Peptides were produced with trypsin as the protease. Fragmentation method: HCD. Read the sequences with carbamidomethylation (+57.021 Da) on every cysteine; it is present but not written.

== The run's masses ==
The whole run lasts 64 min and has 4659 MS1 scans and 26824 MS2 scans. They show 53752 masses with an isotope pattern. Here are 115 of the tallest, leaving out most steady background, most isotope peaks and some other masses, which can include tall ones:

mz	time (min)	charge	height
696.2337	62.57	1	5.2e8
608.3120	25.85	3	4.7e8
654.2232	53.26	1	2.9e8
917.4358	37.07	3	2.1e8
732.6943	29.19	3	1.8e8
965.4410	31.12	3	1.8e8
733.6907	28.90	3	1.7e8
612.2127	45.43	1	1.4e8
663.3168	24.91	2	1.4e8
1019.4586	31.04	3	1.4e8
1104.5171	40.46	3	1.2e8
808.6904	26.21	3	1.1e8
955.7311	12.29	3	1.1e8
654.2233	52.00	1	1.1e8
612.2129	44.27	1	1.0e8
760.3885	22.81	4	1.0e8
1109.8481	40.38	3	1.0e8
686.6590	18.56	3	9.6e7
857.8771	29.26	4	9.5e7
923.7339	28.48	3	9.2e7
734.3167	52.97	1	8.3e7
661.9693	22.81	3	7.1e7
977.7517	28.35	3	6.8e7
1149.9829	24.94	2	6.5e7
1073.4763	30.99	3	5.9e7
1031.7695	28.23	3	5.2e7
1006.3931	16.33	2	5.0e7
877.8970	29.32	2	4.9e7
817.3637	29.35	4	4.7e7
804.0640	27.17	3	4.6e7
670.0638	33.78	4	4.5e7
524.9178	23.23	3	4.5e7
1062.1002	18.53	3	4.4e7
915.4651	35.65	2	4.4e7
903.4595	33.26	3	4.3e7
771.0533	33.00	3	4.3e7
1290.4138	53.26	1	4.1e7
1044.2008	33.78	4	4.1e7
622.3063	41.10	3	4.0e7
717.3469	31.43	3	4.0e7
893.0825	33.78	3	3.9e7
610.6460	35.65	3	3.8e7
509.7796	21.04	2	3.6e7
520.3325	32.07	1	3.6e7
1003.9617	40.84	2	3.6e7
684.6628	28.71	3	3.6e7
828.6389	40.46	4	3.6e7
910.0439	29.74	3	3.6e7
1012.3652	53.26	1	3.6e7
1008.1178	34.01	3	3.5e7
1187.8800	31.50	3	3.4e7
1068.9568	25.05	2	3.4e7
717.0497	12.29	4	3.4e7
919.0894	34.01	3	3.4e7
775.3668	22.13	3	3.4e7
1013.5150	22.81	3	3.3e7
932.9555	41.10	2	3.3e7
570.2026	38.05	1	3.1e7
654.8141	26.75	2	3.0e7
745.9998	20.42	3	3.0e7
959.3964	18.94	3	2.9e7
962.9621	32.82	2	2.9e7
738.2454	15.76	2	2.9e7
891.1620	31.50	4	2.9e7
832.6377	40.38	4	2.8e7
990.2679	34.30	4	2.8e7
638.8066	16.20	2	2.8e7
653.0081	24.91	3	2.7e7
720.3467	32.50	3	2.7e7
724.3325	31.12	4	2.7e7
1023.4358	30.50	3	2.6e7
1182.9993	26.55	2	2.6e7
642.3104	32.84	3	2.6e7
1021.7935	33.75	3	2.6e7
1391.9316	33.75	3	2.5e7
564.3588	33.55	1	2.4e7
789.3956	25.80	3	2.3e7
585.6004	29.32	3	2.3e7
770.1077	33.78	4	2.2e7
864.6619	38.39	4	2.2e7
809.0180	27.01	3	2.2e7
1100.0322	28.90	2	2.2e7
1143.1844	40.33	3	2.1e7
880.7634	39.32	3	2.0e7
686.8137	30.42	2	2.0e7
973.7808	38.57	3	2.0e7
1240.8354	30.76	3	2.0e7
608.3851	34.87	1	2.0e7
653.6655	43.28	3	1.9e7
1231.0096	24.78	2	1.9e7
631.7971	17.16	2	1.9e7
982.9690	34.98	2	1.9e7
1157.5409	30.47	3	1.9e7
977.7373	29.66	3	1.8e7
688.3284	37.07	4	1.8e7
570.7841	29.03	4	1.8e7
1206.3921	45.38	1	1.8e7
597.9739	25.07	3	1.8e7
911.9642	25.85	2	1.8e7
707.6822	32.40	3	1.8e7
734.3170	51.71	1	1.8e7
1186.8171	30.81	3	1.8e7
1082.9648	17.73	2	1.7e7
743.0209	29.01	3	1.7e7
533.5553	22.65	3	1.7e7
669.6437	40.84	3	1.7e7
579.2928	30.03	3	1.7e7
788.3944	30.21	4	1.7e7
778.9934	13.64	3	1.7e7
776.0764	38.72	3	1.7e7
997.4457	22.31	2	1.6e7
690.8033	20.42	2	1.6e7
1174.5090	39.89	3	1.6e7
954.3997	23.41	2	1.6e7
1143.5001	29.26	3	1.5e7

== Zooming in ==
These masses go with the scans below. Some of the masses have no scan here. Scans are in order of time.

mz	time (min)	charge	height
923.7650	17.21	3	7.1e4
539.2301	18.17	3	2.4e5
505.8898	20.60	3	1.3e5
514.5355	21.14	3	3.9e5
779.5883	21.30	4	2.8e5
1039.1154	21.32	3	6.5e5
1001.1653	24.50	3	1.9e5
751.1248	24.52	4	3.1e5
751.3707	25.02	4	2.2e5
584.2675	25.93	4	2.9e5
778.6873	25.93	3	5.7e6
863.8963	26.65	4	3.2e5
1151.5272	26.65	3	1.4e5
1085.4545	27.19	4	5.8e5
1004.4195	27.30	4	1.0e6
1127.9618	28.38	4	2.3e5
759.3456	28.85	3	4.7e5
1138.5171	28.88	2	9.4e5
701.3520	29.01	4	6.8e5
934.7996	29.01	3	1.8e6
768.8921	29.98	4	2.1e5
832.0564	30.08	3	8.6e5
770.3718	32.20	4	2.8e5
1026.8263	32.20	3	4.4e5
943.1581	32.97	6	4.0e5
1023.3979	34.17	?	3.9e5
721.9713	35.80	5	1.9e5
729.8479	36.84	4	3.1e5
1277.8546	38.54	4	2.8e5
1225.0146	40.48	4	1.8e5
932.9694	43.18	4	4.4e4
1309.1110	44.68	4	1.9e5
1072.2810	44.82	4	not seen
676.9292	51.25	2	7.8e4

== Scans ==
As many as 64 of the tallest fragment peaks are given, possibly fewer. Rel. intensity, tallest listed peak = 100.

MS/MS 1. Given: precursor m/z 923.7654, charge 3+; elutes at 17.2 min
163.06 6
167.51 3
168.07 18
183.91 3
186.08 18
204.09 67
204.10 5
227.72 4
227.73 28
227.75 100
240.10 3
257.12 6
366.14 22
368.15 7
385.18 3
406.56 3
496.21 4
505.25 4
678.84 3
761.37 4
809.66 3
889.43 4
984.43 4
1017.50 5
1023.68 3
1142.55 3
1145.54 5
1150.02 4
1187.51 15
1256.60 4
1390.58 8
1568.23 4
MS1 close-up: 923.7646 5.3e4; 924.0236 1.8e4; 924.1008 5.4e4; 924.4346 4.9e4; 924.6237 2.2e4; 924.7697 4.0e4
Match: SQQQQQQQQQQQQQQQQQQMAR, probability 60% / none of these, probability 40%
Fragment assignments: y4 505.25, y6 761.37, y7 889.43, y8 1017.50, y9 1145.54, y10-NH3 1256.60

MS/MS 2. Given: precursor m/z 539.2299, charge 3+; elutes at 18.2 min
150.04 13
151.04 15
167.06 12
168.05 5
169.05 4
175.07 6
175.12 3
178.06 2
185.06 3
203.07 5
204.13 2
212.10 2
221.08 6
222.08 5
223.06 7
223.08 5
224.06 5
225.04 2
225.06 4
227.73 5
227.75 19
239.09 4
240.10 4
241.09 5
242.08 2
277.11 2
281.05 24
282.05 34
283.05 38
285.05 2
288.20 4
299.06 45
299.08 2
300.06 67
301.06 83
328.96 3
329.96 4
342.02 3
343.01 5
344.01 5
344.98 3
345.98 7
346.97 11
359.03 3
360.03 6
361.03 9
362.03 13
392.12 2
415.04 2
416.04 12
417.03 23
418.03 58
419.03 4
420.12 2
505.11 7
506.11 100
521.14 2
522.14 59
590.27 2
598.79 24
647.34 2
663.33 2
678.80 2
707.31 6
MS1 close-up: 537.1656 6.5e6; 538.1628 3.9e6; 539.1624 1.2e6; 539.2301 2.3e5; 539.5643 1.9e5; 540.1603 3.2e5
Match: DSGCPNSNHTEELR, probability 90%
Fragment assignments: y1 175.12, y2 288.20, y5 647.34, y10++ 598.79, y11++ 678.80, y12++ 707.31, b2 203.07, b4 420.12, y10-NH3++ 590.27, b2-H2O 185.06, b3-H2O 242.08, a2 175.07, a4 392.12

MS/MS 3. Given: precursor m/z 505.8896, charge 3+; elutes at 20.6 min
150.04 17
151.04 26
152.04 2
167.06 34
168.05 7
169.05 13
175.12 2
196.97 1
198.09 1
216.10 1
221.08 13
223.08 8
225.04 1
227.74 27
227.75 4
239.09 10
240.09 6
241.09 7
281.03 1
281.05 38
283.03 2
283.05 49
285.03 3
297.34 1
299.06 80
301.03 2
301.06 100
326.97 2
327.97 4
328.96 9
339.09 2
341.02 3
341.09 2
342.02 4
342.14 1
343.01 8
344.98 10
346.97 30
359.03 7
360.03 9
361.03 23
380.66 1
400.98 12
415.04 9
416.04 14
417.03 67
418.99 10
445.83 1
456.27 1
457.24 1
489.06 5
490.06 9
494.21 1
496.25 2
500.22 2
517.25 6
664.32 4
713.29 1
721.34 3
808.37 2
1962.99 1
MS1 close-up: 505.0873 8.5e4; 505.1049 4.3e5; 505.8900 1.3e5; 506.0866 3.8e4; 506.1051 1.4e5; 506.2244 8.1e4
Match: QSSGYANSGFNNNR, probability 90%
Fragment assignments: y1 175.12, y4 517.25, y5 664.32, y6 721.34, y7 808.37, b2 216.10, b2-H2O 198.09, b4-H2O 342.14, p-NH3+++ 500.22

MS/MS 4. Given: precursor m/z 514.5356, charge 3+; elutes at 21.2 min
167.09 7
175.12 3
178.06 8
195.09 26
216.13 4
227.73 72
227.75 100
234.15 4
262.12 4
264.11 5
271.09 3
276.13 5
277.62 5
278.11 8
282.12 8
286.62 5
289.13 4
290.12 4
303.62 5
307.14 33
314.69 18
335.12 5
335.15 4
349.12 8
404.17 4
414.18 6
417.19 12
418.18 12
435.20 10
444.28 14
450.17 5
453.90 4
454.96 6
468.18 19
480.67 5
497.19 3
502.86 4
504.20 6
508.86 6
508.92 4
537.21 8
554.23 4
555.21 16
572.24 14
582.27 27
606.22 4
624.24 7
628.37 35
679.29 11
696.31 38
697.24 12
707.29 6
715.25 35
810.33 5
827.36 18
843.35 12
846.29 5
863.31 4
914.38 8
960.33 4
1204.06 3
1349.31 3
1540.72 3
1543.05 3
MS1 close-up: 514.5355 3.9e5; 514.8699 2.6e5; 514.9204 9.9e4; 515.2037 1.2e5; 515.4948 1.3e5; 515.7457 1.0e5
Match: GHSADSCMNFQCK, probability 99%
Fragment assignments: y2 307.14, y3 435.20, y4 582.27, y5 696.31, y6 827.36, y6++ 414.18, b2 195.09, b3 282.12, b5 468.18, b6 555.21, b6++ 278.11, b7 715.25, b8 846.29, b9 960.33, b9++ 480.67, y2-H2O 289.13, y2-NH3 290.12, y3-H2O 417.19, y3-NH3 418.18, y5-NH3 679.29, y6-NH3 810.33, b3-H2O 264.11, b4-H2O 335.15, b5-H2O 450.17, b6-H2O 537.21, b7-H2O 697.24, b7-H2O++ 349.12, a2 167.09, p-NH3+++ 508.86, int. NF 262.12, int. FQ 276.13

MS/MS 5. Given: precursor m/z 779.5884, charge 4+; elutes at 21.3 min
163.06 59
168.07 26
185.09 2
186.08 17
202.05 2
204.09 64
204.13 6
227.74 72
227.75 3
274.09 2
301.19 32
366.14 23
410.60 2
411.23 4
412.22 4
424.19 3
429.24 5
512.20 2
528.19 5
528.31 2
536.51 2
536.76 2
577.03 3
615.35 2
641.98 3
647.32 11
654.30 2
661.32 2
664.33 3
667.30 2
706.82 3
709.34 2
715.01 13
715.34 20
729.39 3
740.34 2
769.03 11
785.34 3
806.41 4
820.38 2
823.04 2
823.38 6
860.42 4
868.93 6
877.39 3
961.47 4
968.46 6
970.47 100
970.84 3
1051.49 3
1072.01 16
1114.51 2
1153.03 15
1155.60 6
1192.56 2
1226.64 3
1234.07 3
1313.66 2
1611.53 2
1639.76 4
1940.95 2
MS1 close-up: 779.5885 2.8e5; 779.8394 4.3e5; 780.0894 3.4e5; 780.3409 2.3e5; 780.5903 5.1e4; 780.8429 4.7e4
Match: TANHSAPSLENSVQPGK carrying about 1378 Da of N-glycan of unsettled composition, probability 90%
Fragment assignments: y2 204.13, y3 301.19, y4 429.24, y5 528.31, y6 615.35, y7 729.39, y11 1155.60, y12 1226.64, y13 1313.66, b4 424.19, y4-H2O 411.23, y4-NH3 412.22, oxonium HexNAc-2H2O 168.07, oxonium HexNAc-H2O 186.08, oxonium HexNAc 204.09, oxonium HexHexNAc 366.14, oxonium Hex2HexNAc 528.19, Y2++++ 536.51, Y3++++ 577.03, Y1+++ 647.32, Y2+++ 715.01, Y3+++ 769.03, Y4+++ 823.04, Y0++ 868.93, Y1++ 970.47, Y2++ 1072.01, Y3++ 1153.03, Y4++ 1234.07, int. PS 185.09, Y2++++ isotope 536.76, Y2+++ isotope 715.34

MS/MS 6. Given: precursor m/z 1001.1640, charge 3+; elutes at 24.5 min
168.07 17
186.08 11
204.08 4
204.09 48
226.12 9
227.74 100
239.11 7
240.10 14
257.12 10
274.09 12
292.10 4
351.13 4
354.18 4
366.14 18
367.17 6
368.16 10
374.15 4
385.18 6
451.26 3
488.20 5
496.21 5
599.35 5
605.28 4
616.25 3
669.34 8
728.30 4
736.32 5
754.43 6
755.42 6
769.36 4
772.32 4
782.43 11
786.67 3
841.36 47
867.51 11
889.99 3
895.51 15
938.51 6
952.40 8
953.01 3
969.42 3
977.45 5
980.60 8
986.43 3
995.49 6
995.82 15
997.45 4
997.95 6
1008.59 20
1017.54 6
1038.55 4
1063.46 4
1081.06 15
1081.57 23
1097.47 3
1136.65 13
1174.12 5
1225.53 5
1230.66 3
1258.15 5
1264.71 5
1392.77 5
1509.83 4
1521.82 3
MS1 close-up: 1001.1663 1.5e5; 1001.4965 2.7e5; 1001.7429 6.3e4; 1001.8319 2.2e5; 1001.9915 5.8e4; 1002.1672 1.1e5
Match: RQQQQLLIQQQQQQQQQPQQNHMS, probability 99%
Fragment assignments: y3 374.15, y4 488.20, y5 616.25, y7 841.36, y8 969.42, y9 1097.47, y10 1225.53, y16++ 997.45, b5 669.34, b6 782.43, b7 895.51, b8 1008.59, b9 1136.65, b10 1264.71, b11 1392.77, b15++ 953.01, b17++ 1081.06, y8-NH3 952.40, a6 754.43, a7 867.51, a8 980.60, p-NH3+++ 995.49, int. QQP 354.18, int. QQQ 385.18, int. PQQNH 605.28, int. PQQNHM 736.32, p-NH3+++ isotope 995.82, y16++ isotope 997.95, b17++ isotope 1081.57

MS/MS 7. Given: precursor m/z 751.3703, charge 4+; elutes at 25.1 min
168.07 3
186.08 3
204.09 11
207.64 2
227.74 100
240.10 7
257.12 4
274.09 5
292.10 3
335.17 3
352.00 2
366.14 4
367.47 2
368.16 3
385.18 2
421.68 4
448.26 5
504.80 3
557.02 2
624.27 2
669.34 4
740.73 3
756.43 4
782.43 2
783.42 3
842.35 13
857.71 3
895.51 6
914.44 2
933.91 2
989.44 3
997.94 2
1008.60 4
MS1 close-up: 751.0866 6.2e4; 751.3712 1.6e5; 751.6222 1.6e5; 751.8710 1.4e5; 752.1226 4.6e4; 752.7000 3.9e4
Relative to scan 6, the neutral mass is about 0.98 Da heavier. Recurring here: that scan's b5, b6, b7 and b8. Shifted by that mass, divided by the ion's charge: that scan's y7 to 842.35, y16++ to 997.94.
Match: RQQQQLLIQQQQQQQQQPQQN(deam)HMS, probability 70% / RQQQQLLIQQQQQQQQQPQQ(deam)NHMS, probability 10% / RQQQQLLIQQQQQQQQQPQ(deam)QNHMS, probability 10%
These differ only in where the modification sits.
Fragment assignments for the leading candidate: y7 842.35, y7++ 421.68, y15++ 933.91, y16++ 997.94, b5 669.34, b5++ 335.17, b6 782.43, b7 895.51, b7++ 448.26, b8 1008.60, b8++ 504.80, int. QQQ 385.18

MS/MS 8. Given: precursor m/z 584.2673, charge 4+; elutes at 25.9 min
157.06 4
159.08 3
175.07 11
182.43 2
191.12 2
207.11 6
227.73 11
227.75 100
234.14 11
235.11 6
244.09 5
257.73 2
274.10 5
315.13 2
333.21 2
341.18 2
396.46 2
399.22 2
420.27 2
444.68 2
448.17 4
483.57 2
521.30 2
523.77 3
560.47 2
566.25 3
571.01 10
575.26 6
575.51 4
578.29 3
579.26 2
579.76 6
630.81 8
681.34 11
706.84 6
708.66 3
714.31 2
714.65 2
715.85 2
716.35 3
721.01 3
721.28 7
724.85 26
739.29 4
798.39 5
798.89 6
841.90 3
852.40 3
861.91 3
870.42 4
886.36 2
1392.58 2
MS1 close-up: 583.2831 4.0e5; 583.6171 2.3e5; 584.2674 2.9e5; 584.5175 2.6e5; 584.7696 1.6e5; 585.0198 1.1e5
Match: SSSADFGSFSTSQSHQTASTVSK, probability 99%
Fragment assignments: y2 234.14, y3 333.21, y5 521.30, y12++ 630.81, y13++ 681.34, y14++ 724.85, y14+++ 483.57, y15++ 798.39, y16++ 841.90, y17++ 870.42, b2 175.07, b5 448.17, b8 739.29, b9 886.36, y11-H2O++ 578.29, y14-H2O++ 715.85, y14-NH3++ 716.35, y17-NH3++ 861.91, b2-H2O 157.06, b3-H2O 244.09, b4-H2O 315.13, b8-H2O 721.28, p-H2O++++ 579.76, int. SAD 274.10, y15++ isotope 798.89

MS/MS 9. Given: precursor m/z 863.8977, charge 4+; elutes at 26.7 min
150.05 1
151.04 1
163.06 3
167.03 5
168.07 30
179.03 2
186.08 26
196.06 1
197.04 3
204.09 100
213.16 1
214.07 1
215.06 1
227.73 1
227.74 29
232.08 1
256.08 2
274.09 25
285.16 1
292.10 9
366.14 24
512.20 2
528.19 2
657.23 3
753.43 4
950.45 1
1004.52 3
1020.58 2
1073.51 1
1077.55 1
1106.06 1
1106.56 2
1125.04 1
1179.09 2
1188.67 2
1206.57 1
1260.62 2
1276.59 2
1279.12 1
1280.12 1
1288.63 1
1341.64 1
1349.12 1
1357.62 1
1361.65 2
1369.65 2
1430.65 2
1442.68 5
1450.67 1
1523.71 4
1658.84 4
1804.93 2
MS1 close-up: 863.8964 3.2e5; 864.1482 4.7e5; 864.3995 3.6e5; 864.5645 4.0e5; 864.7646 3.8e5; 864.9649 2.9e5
Match: GNLSSSAPAPAVPTALHSK with an N-glycan of about 1648 Da, composition not settled, probability 90%
Fragment assignments: y7 753.43, y10 1020.58, y12 1188.67, b3 285.16, b18 1658.84, oxonium HexNAc-2H2O 168.07, oxonium HexNAc-H2O 186.08, oxonium HexNAc 204.09, oxonium HexHexNAc 366.14, oxonium HexHexNAcFuc 512.20, oxonium Hex2HexNAc 528.19, Y1++ 1004.52, Y1+Fuc++ 1077.55, Y2++ 1106.06, Y2+Fuc++ 1179.09, Y2++ isotope 1106.56

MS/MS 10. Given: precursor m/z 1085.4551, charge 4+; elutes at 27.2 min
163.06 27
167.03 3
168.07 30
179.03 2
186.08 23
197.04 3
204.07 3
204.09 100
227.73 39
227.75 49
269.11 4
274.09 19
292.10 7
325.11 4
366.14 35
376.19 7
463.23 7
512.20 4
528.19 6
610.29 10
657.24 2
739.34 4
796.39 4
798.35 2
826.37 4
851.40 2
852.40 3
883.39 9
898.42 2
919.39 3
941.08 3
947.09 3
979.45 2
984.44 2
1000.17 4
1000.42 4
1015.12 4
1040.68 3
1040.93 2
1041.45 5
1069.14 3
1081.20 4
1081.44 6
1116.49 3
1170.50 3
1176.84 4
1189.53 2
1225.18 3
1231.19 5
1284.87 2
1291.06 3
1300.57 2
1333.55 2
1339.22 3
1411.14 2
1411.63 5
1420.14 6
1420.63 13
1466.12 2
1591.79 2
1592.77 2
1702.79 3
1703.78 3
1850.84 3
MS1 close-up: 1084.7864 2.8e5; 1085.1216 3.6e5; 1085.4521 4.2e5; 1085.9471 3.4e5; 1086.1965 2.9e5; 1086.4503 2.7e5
Match: MHQAFHVNATVTEEGTGSEFSGSGR carrying about 1703 Da of N-glycan of unsettled composition, probability 90%
Fragment assignments: y4 376.19, y5 463.23, y6 610.29, y7 739.34, y8 826.37, y9 883.39, y10 984.44, y11 1041.45, y12 1170.50, b2 269.11, b7 851.40, oxonium HexNAc-2H2O 168.07, oxonium HexNAc-H2O 186.08, oxonium HexNAc 204.09, oxonium HexHexNAc 366.14, oxonium Hex2HexNAc 528.19, Y1+++ 947.09, Y5+++ 1176.84, Y1++ 1420.14, Y1++ isotope 1420.63

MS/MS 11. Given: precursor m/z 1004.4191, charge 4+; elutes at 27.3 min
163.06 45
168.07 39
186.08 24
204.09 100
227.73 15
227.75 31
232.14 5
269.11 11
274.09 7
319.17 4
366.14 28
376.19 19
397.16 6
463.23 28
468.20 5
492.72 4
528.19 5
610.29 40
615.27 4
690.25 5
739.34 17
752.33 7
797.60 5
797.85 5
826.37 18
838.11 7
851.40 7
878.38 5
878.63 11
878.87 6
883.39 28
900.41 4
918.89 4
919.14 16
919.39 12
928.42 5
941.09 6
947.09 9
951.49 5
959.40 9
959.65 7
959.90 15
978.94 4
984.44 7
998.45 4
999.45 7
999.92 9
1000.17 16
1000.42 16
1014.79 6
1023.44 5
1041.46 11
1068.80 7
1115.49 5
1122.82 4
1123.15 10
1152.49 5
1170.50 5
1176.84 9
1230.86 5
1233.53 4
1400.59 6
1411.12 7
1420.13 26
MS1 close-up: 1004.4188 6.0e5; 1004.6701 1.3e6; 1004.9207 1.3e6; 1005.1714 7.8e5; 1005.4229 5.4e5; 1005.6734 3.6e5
Match: MHQAFHVNATVTEEGTGSEFSGSGR, glycosylated (about 1378 Da of glycan, composition uncertain), probability 90%
Fragment assignments: y2 232.14, y3 319.17, y4 376.19, y5 463.23, y6 610.29, y7 739.34, y8 826.37, y9 883.39, y10 984.44, y10++ 492.72, y11 1041.46, y12 1170.50, y14 1400.59, b2 269.11, b3 397.16, b4 468.20, b5 615.27, b6 752.33, b7 851.40, y11-H2O 1023.44, y12-H2O 1152.49, oxonium HexNAc-2H2O 168.07, oxonium HexNAc-H2O 186.08, oxonium HexNAc 204.09, oxonium HexHexNAc 366.14, oxonium Hex2HexNAc 528.19, Y1+++ 947.09, Y2+++ 1014.79, Y3+++ 1068.80, Y4+++ 1122.82, Y5+++ 1176.84, Y1++ 1420.13, Y4+++ isotope 1123.15

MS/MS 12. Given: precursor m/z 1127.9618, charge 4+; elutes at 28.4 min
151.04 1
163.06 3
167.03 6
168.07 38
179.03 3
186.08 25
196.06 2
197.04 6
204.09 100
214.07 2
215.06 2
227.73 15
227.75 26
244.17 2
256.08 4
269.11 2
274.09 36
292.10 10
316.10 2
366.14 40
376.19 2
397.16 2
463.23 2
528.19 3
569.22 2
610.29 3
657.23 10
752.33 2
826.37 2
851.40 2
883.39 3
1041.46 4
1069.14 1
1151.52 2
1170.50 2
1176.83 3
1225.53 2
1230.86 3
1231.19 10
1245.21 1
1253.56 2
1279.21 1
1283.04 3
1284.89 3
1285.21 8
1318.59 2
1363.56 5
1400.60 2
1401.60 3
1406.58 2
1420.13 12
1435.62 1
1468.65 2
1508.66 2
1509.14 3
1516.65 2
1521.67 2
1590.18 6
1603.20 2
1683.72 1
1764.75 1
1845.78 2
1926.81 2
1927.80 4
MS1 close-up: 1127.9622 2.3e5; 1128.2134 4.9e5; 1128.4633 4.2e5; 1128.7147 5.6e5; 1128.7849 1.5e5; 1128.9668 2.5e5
Match: MHQAFHVN(HexNAc3Hex6NeuAc1)ATVTEEGTGSEFSGSGR, probability 90%
Fragment assignments: y4 376.19, y5 463.23, y6 610.29, y8 826.37, y9 883.39, y11 1041.46, y12 1170.50, y14 1400.60, b2 269.11, b3 397.16, b6 752.33, b7 851.40, oxonium HexNAc-2H2O 168.07, oxonium HexNAc-H2O 186.08, oxonium HexNAc 204.09, oxonium NeuAc-H2O 274.09, oxonium NeuAc 292.10, oxonium HexHexNAc 366.14, oxonium Hex2HexNAc 528.19, oxonium HexHexNAcNeuAc 657.23, Y5+++ 1176.83, Y0++ 1318.59, Y1++ 1420.13, Y2++ 1521.67, Y4++ 1683.72, Y5++ 1764.75, y14 isotope 1401.60

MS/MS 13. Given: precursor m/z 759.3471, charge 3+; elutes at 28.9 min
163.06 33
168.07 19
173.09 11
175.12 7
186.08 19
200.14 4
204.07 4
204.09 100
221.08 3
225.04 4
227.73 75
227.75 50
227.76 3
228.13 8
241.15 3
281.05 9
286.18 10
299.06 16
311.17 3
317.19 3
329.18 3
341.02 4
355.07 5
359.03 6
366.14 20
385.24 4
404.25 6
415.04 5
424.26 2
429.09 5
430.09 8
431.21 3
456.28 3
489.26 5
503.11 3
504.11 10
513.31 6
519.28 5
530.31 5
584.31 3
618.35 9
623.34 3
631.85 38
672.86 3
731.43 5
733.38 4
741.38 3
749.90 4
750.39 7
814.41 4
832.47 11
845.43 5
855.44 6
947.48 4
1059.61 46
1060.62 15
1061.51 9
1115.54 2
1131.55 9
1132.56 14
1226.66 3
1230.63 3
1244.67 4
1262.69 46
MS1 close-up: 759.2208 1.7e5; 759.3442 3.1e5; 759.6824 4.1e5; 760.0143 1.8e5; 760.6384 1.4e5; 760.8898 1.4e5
Match: N(HexNAc2Hex5)LTIVDSGLK, probability 90%
Fragment assignments: y4 404.25, y5 519.28, y6 618.35, y7 731.43, y8 832.47, b2 228.13, b3 329.18, b3-H2O 311.17, b4-H2O 424.26, a2 200.14, oxonium HexNAc-2H2O 168.07, oxonium HexNAc-H2O 186.08, oxonium HexNAc 204.09, oxonium HexHexNAc 366.14, Y2+++ 489.26, Y0++ 530.31, Y1++ 631.85, Y2++ 733.38, Y3++ 814.41, Y0 1059.61, Y1 1262.69

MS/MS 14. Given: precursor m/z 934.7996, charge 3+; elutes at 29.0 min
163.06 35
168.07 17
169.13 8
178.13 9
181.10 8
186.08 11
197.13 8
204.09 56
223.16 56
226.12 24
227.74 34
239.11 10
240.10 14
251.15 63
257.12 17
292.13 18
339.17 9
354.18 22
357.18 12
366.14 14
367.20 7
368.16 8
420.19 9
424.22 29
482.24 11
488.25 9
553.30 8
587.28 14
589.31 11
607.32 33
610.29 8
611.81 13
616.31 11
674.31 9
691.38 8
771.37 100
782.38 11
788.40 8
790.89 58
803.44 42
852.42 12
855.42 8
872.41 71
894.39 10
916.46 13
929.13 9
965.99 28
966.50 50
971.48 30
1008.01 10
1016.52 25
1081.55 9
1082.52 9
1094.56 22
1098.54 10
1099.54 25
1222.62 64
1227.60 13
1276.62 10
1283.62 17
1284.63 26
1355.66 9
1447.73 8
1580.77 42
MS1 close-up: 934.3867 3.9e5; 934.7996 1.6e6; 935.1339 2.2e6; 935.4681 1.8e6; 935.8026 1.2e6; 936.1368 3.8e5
Match: HIPTSAPVYQQPQQQQVTPSYGGYK, probability 99%
Fragment assignments: y3 367.20, y4 424.22, y5 587.28, y6 674.31, y7 771.37, y8 872.41, y9 971.48, y10 1099.54, y11 1227.60, y12 1355.66, y14 1580.77, y14++ 790.89, y19++ 1098.54, y23++ 1276.62, b2 251.15, b6 607.32, b8 803.44, b9 966.50, b10 1094.56, b11 1222.62, b11++ 611.81, b13 1447.73, b14++ 788.40, b15++ 852.42, b16++ 916.46, b17++ 965.99, b18++ 1016.52, y10-NH3 1082.52, y14-NH3++ 782.38, b6-H2O 589.31, b18-NH3++ 1008.01, a2 223.16, p-NH3+++ 929.13, int. PV-CO 169.13, int. PV 197.13, int. QP 226.12, int. QQ 257.12, int. YQ 292.13, int. QQP 354.18, int. PTSA 357.18, int. YQQ 420.19, int. QQPQ 482.24, int. PVYQ 488.25, int. PTSAPV 553.30, int. PQQQQ 610.29, int. PVYQQ 616.31

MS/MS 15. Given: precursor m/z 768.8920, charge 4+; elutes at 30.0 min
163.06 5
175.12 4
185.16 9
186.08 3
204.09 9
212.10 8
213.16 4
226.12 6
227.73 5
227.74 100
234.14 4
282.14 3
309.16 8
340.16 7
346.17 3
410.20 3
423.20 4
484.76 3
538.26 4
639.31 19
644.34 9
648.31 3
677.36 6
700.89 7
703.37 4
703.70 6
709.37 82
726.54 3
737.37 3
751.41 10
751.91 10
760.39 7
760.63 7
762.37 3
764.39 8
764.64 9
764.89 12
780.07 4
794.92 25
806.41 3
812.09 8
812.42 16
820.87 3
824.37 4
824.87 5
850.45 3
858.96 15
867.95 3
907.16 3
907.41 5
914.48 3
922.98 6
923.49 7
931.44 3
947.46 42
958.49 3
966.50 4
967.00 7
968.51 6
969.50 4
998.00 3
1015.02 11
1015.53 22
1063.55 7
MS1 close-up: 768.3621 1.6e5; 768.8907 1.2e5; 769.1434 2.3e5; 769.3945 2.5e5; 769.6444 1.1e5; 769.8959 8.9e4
Match: TPTPQNPPNPPSQQSTLYRPPSSLAPGSR, probability 90%
Fragment assignments: y1 175.12, y10 968.51, y10++ 484.76, y12++ 644.34, y13++ 700.89, y14++ 751.41, y15++ 794.92, y16++ 858.96, y17++ 922.98, y18++ 966.50, y19++ 1015.02, y20++ 1063.55, y20+++ 709.37, y23+++ 812.09, b6 639.31, b9 947.46, y16-NH3++ 850.45, b3-H2O 282.14, p-H2O++++ 764.39, p-NH3++++ 764.64, int. NP 212.10, int. PQ 226.12, int. NPP 309.16, int. PQN 340.16, int. PPSQ 410.20, int. NPPN 423.20, int. PTPQN 538.26, int. PQNPPN 648.31, y14++ isotope 751.91, p-NH3++++ isotope 764.89, y23+++ isotope 812.42, y17++ isotope 923.49, y18++ isotope 967.00, y19++ isotope 1015.53

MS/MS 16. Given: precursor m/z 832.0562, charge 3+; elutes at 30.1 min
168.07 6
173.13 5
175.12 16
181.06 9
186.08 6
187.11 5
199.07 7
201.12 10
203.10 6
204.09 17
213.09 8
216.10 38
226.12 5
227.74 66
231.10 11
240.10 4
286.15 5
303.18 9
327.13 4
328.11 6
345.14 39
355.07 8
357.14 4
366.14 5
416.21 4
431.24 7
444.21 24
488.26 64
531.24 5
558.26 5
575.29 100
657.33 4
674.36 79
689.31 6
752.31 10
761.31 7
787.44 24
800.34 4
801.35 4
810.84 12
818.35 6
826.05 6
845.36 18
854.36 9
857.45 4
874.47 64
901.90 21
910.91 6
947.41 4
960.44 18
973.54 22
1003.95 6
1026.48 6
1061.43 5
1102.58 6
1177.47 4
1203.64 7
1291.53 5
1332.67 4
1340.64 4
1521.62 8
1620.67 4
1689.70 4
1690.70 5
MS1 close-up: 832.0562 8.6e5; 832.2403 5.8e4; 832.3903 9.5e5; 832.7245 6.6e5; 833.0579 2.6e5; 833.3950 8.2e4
Match: SQEVSGTEQDTETEVSLVSGQQR, probability 99%
Fragment assignments: y1 175.12, y2 303.18, y3 431.24, y4 488.26, y5 575.29, y6 674.36, y7 787.44, y8 874.47, y9 973.54, y10 1102.58, y11 1203.64, y12 1332.67, b2 216.10, b3 345.14, b4 444.21, b5 531.24, b7 689.31, b8 818.35, b10 1061.43, b12 1291.53, b14 1521.62, b15 1620.67, y2-NH3 286.15, y5-NH3 558.26, y6-NH3 657.33, y8-NH3 857.45, b2-NH3 199.07, b3-H2O 327.13, b3-NH3 328.11, b8-H2O 800.34, b16-H2O 1689.70, a4 416.21, p-H2O+++ 826.05, int. SL-CO 173.13, int. VS 187.11, int. SL 201.12, int. TE-CO 203.10, int. TE-H2O 213.09, int. TE 231.10, b16-H2O isotope 1690.70

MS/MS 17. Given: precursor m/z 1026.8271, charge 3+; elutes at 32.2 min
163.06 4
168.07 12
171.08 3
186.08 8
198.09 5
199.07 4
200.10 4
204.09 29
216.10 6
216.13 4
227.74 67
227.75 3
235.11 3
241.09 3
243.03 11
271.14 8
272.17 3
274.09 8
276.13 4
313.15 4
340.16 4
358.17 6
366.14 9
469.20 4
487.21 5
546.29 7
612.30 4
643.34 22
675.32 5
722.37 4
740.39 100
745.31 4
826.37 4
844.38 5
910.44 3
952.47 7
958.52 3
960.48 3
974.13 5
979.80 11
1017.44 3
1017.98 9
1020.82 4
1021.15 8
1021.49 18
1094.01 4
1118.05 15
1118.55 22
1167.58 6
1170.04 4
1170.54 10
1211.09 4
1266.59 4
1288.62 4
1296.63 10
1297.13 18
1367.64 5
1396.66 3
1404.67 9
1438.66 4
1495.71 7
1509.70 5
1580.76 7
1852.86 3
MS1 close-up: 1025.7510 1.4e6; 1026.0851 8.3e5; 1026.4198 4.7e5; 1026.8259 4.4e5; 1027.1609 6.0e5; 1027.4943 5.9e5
Match: AAQSEGNSVSLDFQNSYISKPDPPPSQSK, probability 99%
Fragment assignments: y5 546.29, y6 643.34, y7 740.39, y9 952.47, y13++ 722.37, y17++ 960.48, y18++ 1017.98, y20++ 1118.05, y22++ 1211.09, y24++ 1296.63, y26++ 1404.67, b3 271.14, b4 358.17, b5 487.21, b8 745.31, b9 844.38, b22++ 1170.04, y2-H2O 216.13, y28-NH3++ 1495.71, b4-H2O 340.16, b5-H2O 469.20, b9-H2O 826.37, p-H2O+++ 1020.82, p-NH3+++ 1021.15, int. QS-H2O 198.09, int. AQ 200.10, int. QS 216.10, int. FQ 276.13, int. PSQ 313.15, p-NH3+++ isotope 1021.49, y20++ isotope 1118.55, b22++ isotope 1170.54, y24++ isotope 1297.13

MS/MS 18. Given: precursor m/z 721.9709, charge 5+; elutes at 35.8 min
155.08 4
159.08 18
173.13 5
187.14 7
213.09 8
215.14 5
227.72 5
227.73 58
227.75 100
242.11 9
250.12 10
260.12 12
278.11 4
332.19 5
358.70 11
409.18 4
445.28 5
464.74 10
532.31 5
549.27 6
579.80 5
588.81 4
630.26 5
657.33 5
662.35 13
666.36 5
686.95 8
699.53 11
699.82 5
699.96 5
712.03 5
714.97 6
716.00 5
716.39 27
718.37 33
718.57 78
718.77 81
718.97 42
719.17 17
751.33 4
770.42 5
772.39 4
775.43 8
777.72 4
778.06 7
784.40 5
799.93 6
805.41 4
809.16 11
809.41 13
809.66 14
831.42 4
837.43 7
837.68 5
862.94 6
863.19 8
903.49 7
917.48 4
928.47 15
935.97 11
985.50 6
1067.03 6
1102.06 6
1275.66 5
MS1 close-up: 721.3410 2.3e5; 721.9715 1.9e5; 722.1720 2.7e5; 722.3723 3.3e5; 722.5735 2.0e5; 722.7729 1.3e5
Match: TGTLTTNRMTVVQAYVGDVHYKEIPDPSSINAK, probability 90%
Fragment assignments: y3 332.19, y4 445.28, y5 532.31, y7 716.39, y7++ 358.70, y8 831.42, y9 928.47, y9++ 464.74, y20++ 1102.06, y21+++ 777.72, b2 159.08, b3 260.12, b11++ 588.81, b12 1275.66, b3-H2O 242.11, b11-H2O++ 579.80, p-H2O^5 718.37, p-NH3^5 718.57, int. GDVH 409.18, p-NH3^5 isotope 718.77, p-NH3^5 2nd isotope 718.97, p-NH3^5 3rd isotope 719.17, y21+++ isotope 778.06

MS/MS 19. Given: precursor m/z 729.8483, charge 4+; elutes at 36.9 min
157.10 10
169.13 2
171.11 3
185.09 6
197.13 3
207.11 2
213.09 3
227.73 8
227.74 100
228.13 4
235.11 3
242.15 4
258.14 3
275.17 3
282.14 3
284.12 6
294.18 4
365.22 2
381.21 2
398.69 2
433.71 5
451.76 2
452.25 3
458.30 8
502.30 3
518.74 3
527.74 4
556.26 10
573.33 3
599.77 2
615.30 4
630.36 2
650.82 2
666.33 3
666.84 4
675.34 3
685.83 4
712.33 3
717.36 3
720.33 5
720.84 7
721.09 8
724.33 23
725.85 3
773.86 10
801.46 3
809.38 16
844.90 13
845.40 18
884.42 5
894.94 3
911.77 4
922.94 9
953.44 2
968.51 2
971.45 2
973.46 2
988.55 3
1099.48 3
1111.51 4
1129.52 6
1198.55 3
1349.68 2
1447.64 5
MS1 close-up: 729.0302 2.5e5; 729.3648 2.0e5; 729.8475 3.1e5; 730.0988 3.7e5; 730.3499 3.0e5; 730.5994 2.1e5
Match: SPPVAMETASTGVAAVPDALDHSSS(ph)PTLK, probability 65% / SPPVAMETASTGVAAVPDALDHSS(ph)SPTLK, probability 25% / SPPVAMETASTGVAAVPDALDHS(ph)SSPTLK, probability 5%
These differ only in where the modification sits.
Fragment assignments for the leading candidate: y4 458.30, y13 1447.64, y13++ 724.33, y14++ 773.86, y15++ 809.38, y16++ 844.90, y18++ 922.94, y19++ 973.46, b2 185.09, b3 282.14, b4 381.21, b5 452.25, b7 712.33, b9 884.42, b10 971.45, b12 1129.52, y13-H3PO4 1349.68, y13-H3PO4++ 675.34, b10-H2O 953.44, b12-H2O 1111.51, a2 157.10, int. GVA 228.13, int. VAA 242.15, int. TGV 258.14, int. PDA 284.12, int. PPV 294.18, int. PPVA 365.22, y16++ isotope 845.40

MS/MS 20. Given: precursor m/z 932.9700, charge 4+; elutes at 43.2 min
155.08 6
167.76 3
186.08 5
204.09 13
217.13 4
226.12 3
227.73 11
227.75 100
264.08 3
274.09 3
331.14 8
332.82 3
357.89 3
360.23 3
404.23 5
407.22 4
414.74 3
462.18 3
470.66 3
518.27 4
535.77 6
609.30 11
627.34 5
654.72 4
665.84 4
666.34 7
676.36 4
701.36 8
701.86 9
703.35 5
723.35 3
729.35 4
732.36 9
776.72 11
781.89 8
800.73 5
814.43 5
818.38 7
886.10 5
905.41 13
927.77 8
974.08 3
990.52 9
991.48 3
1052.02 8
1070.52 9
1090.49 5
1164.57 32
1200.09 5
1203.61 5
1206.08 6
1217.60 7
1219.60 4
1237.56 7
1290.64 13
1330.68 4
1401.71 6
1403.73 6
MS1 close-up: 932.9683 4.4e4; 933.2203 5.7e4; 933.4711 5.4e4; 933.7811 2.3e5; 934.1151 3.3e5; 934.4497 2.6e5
Match: RVEEIWQEFLAPGAPSAINLDSHSYEITSQNVK, probability 90%
Fragment assignments: y3 360.23, y6 676.36, y19++ 1052.02, y22++ 1164.57, y22+++ 776.72, y23++ 1200.09, b5 627.34, b6++ 407.22, b8 1070.52, b8++ 535.77, b9 1217.60, b9++ 609.30, b10 1330.68, b10++ 665.84, b11 1401.71, b11++ 701.36, b22-H2O++ 1203.61, int. APG 226.12, b11++ isotope 701.86

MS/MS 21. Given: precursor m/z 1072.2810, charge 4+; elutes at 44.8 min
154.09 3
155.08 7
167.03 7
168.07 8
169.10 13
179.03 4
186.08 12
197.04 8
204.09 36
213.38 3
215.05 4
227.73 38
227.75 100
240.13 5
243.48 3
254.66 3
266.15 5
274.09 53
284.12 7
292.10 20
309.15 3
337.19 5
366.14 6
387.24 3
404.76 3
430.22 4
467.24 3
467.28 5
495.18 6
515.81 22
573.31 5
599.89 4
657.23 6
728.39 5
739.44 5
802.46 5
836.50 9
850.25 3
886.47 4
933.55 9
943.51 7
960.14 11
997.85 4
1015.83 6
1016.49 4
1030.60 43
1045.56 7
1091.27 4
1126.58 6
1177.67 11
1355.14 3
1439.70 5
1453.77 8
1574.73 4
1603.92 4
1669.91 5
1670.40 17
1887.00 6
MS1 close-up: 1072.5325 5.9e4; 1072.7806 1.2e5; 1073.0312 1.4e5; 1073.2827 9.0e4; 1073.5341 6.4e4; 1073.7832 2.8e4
Match: no reliable match

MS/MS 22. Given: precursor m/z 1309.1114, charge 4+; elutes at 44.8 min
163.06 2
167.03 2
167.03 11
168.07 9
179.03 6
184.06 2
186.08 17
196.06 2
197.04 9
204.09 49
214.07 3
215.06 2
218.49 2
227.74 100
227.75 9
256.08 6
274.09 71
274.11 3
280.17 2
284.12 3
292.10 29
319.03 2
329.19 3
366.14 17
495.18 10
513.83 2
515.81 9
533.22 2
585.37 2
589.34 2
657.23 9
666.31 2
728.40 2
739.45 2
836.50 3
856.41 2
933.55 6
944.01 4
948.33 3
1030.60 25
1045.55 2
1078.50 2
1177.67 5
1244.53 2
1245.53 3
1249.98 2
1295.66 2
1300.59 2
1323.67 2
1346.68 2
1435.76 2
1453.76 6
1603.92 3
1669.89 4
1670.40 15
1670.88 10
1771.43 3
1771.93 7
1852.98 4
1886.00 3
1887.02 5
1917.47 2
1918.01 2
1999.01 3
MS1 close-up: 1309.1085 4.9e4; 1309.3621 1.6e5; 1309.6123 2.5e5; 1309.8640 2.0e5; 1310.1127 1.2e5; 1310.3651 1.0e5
Match: none found

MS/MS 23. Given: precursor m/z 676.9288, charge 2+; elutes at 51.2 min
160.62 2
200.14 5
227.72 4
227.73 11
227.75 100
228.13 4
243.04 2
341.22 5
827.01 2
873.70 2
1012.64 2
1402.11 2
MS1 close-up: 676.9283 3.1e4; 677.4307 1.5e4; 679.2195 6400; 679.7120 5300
Match: NLLLAEVINIIK, probability 60% / none of these, probability 40%
Fragment assignments: y9 1012.64, b2 228.13, b3 341.22, a2 200.14

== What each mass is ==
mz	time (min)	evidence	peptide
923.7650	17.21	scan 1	SQQQQQQQQQQQQQQQQQQMAR (uncertain)
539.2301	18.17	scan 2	DSGCPNSNHTEELR
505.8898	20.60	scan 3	QSSGYANSGFNNNR
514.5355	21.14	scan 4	GHSADSCMNFQCK
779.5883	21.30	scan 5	TANHSAPSLENSVQPGK, glycosylated (about 1378 Da of glycan, composition uncertain)
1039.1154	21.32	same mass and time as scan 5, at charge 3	TANHSAPSLENSVQPGK carrying about 1378 Da of N-glycan of unsettled composition
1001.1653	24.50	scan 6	RQQQQLLIQQQQQQQQQPQQNHMS
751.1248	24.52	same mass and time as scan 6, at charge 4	RQQQQLLIQQQQQQQQQPQQNHMS
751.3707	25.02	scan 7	RQQQQLLIQQQQQQQQQPQQN(deam)HMS (site uncertain)
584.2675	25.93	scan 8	SSSADFGSFSTSQSHQTASTVSK
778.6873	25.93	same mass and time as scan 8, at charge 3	SSSADFGSFSTSQSHQTASTVSK
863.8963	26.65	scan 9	GNLSSSAPAPAVPTALHSK with an N-glycan of about 1648 Da, composition not settled
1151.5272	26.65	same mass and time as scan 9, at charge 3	GNLSSSAPAPAVPTALHSK with an N-glycan of about 1648 Da, composition not settled
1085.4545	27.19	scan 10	MHQAFHVNATVTEEGTGSEFSGSGR plus an N-glycan near 1703 Da; its composition is open
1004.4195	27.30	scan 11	MHQAFHVNATVTEEGTGSEFSGSGR, glycosylated (about 1378 Da of glycan, composition uncertain)
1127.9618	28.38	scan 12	MHQAFHVN(HexNAc3Hex6NeuAc1)ATVTEEGTGSEFSGSGR
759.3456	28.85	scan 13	N(HexNAc2Hex5)LTIVDSGLK
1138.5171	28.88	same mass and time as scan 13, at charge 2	N(HexNAc2Hex5)LTIVDSGLK
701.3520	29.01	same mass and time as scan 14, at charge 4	HIPTSAPVYQQPQQQQVTPSYGGYK
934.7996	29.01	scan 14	HIPTSAPVYQQPQQQQVTPSYGGYK
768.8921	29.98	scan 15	TPTPQNPPNPPSQQSTLYRPPSSLAPGSR
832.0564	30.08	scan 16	SQEVSGTEQDTETEVSLVSGQQR
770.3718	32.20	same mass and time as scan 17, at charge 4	AAQSEGNSVSLDFQNSYISKPDPPPSQSK
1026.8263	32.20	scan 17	AAQSEGNSVSLDFQNSYISKPDPPPSQSK
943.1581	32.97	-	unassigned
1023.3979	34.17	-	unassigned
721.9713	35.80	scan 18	TGTLTTNRMTVVQAYVGDVHYKEIPDPSSINAK
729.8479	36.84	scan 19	SPPVAMETASTGVAAVPDALDHSSS(ph)PTLK (site uncertain)
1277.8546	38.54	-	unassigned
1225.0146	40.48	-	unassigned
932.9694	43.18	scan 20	RVEEIWQEFLAPGAPSAINLDSHSYEITSQNVK
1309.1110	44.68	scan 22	unassigned
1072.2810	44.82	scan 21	unassigned
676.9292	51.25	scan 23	NLLLAEVINIIK (uncertain)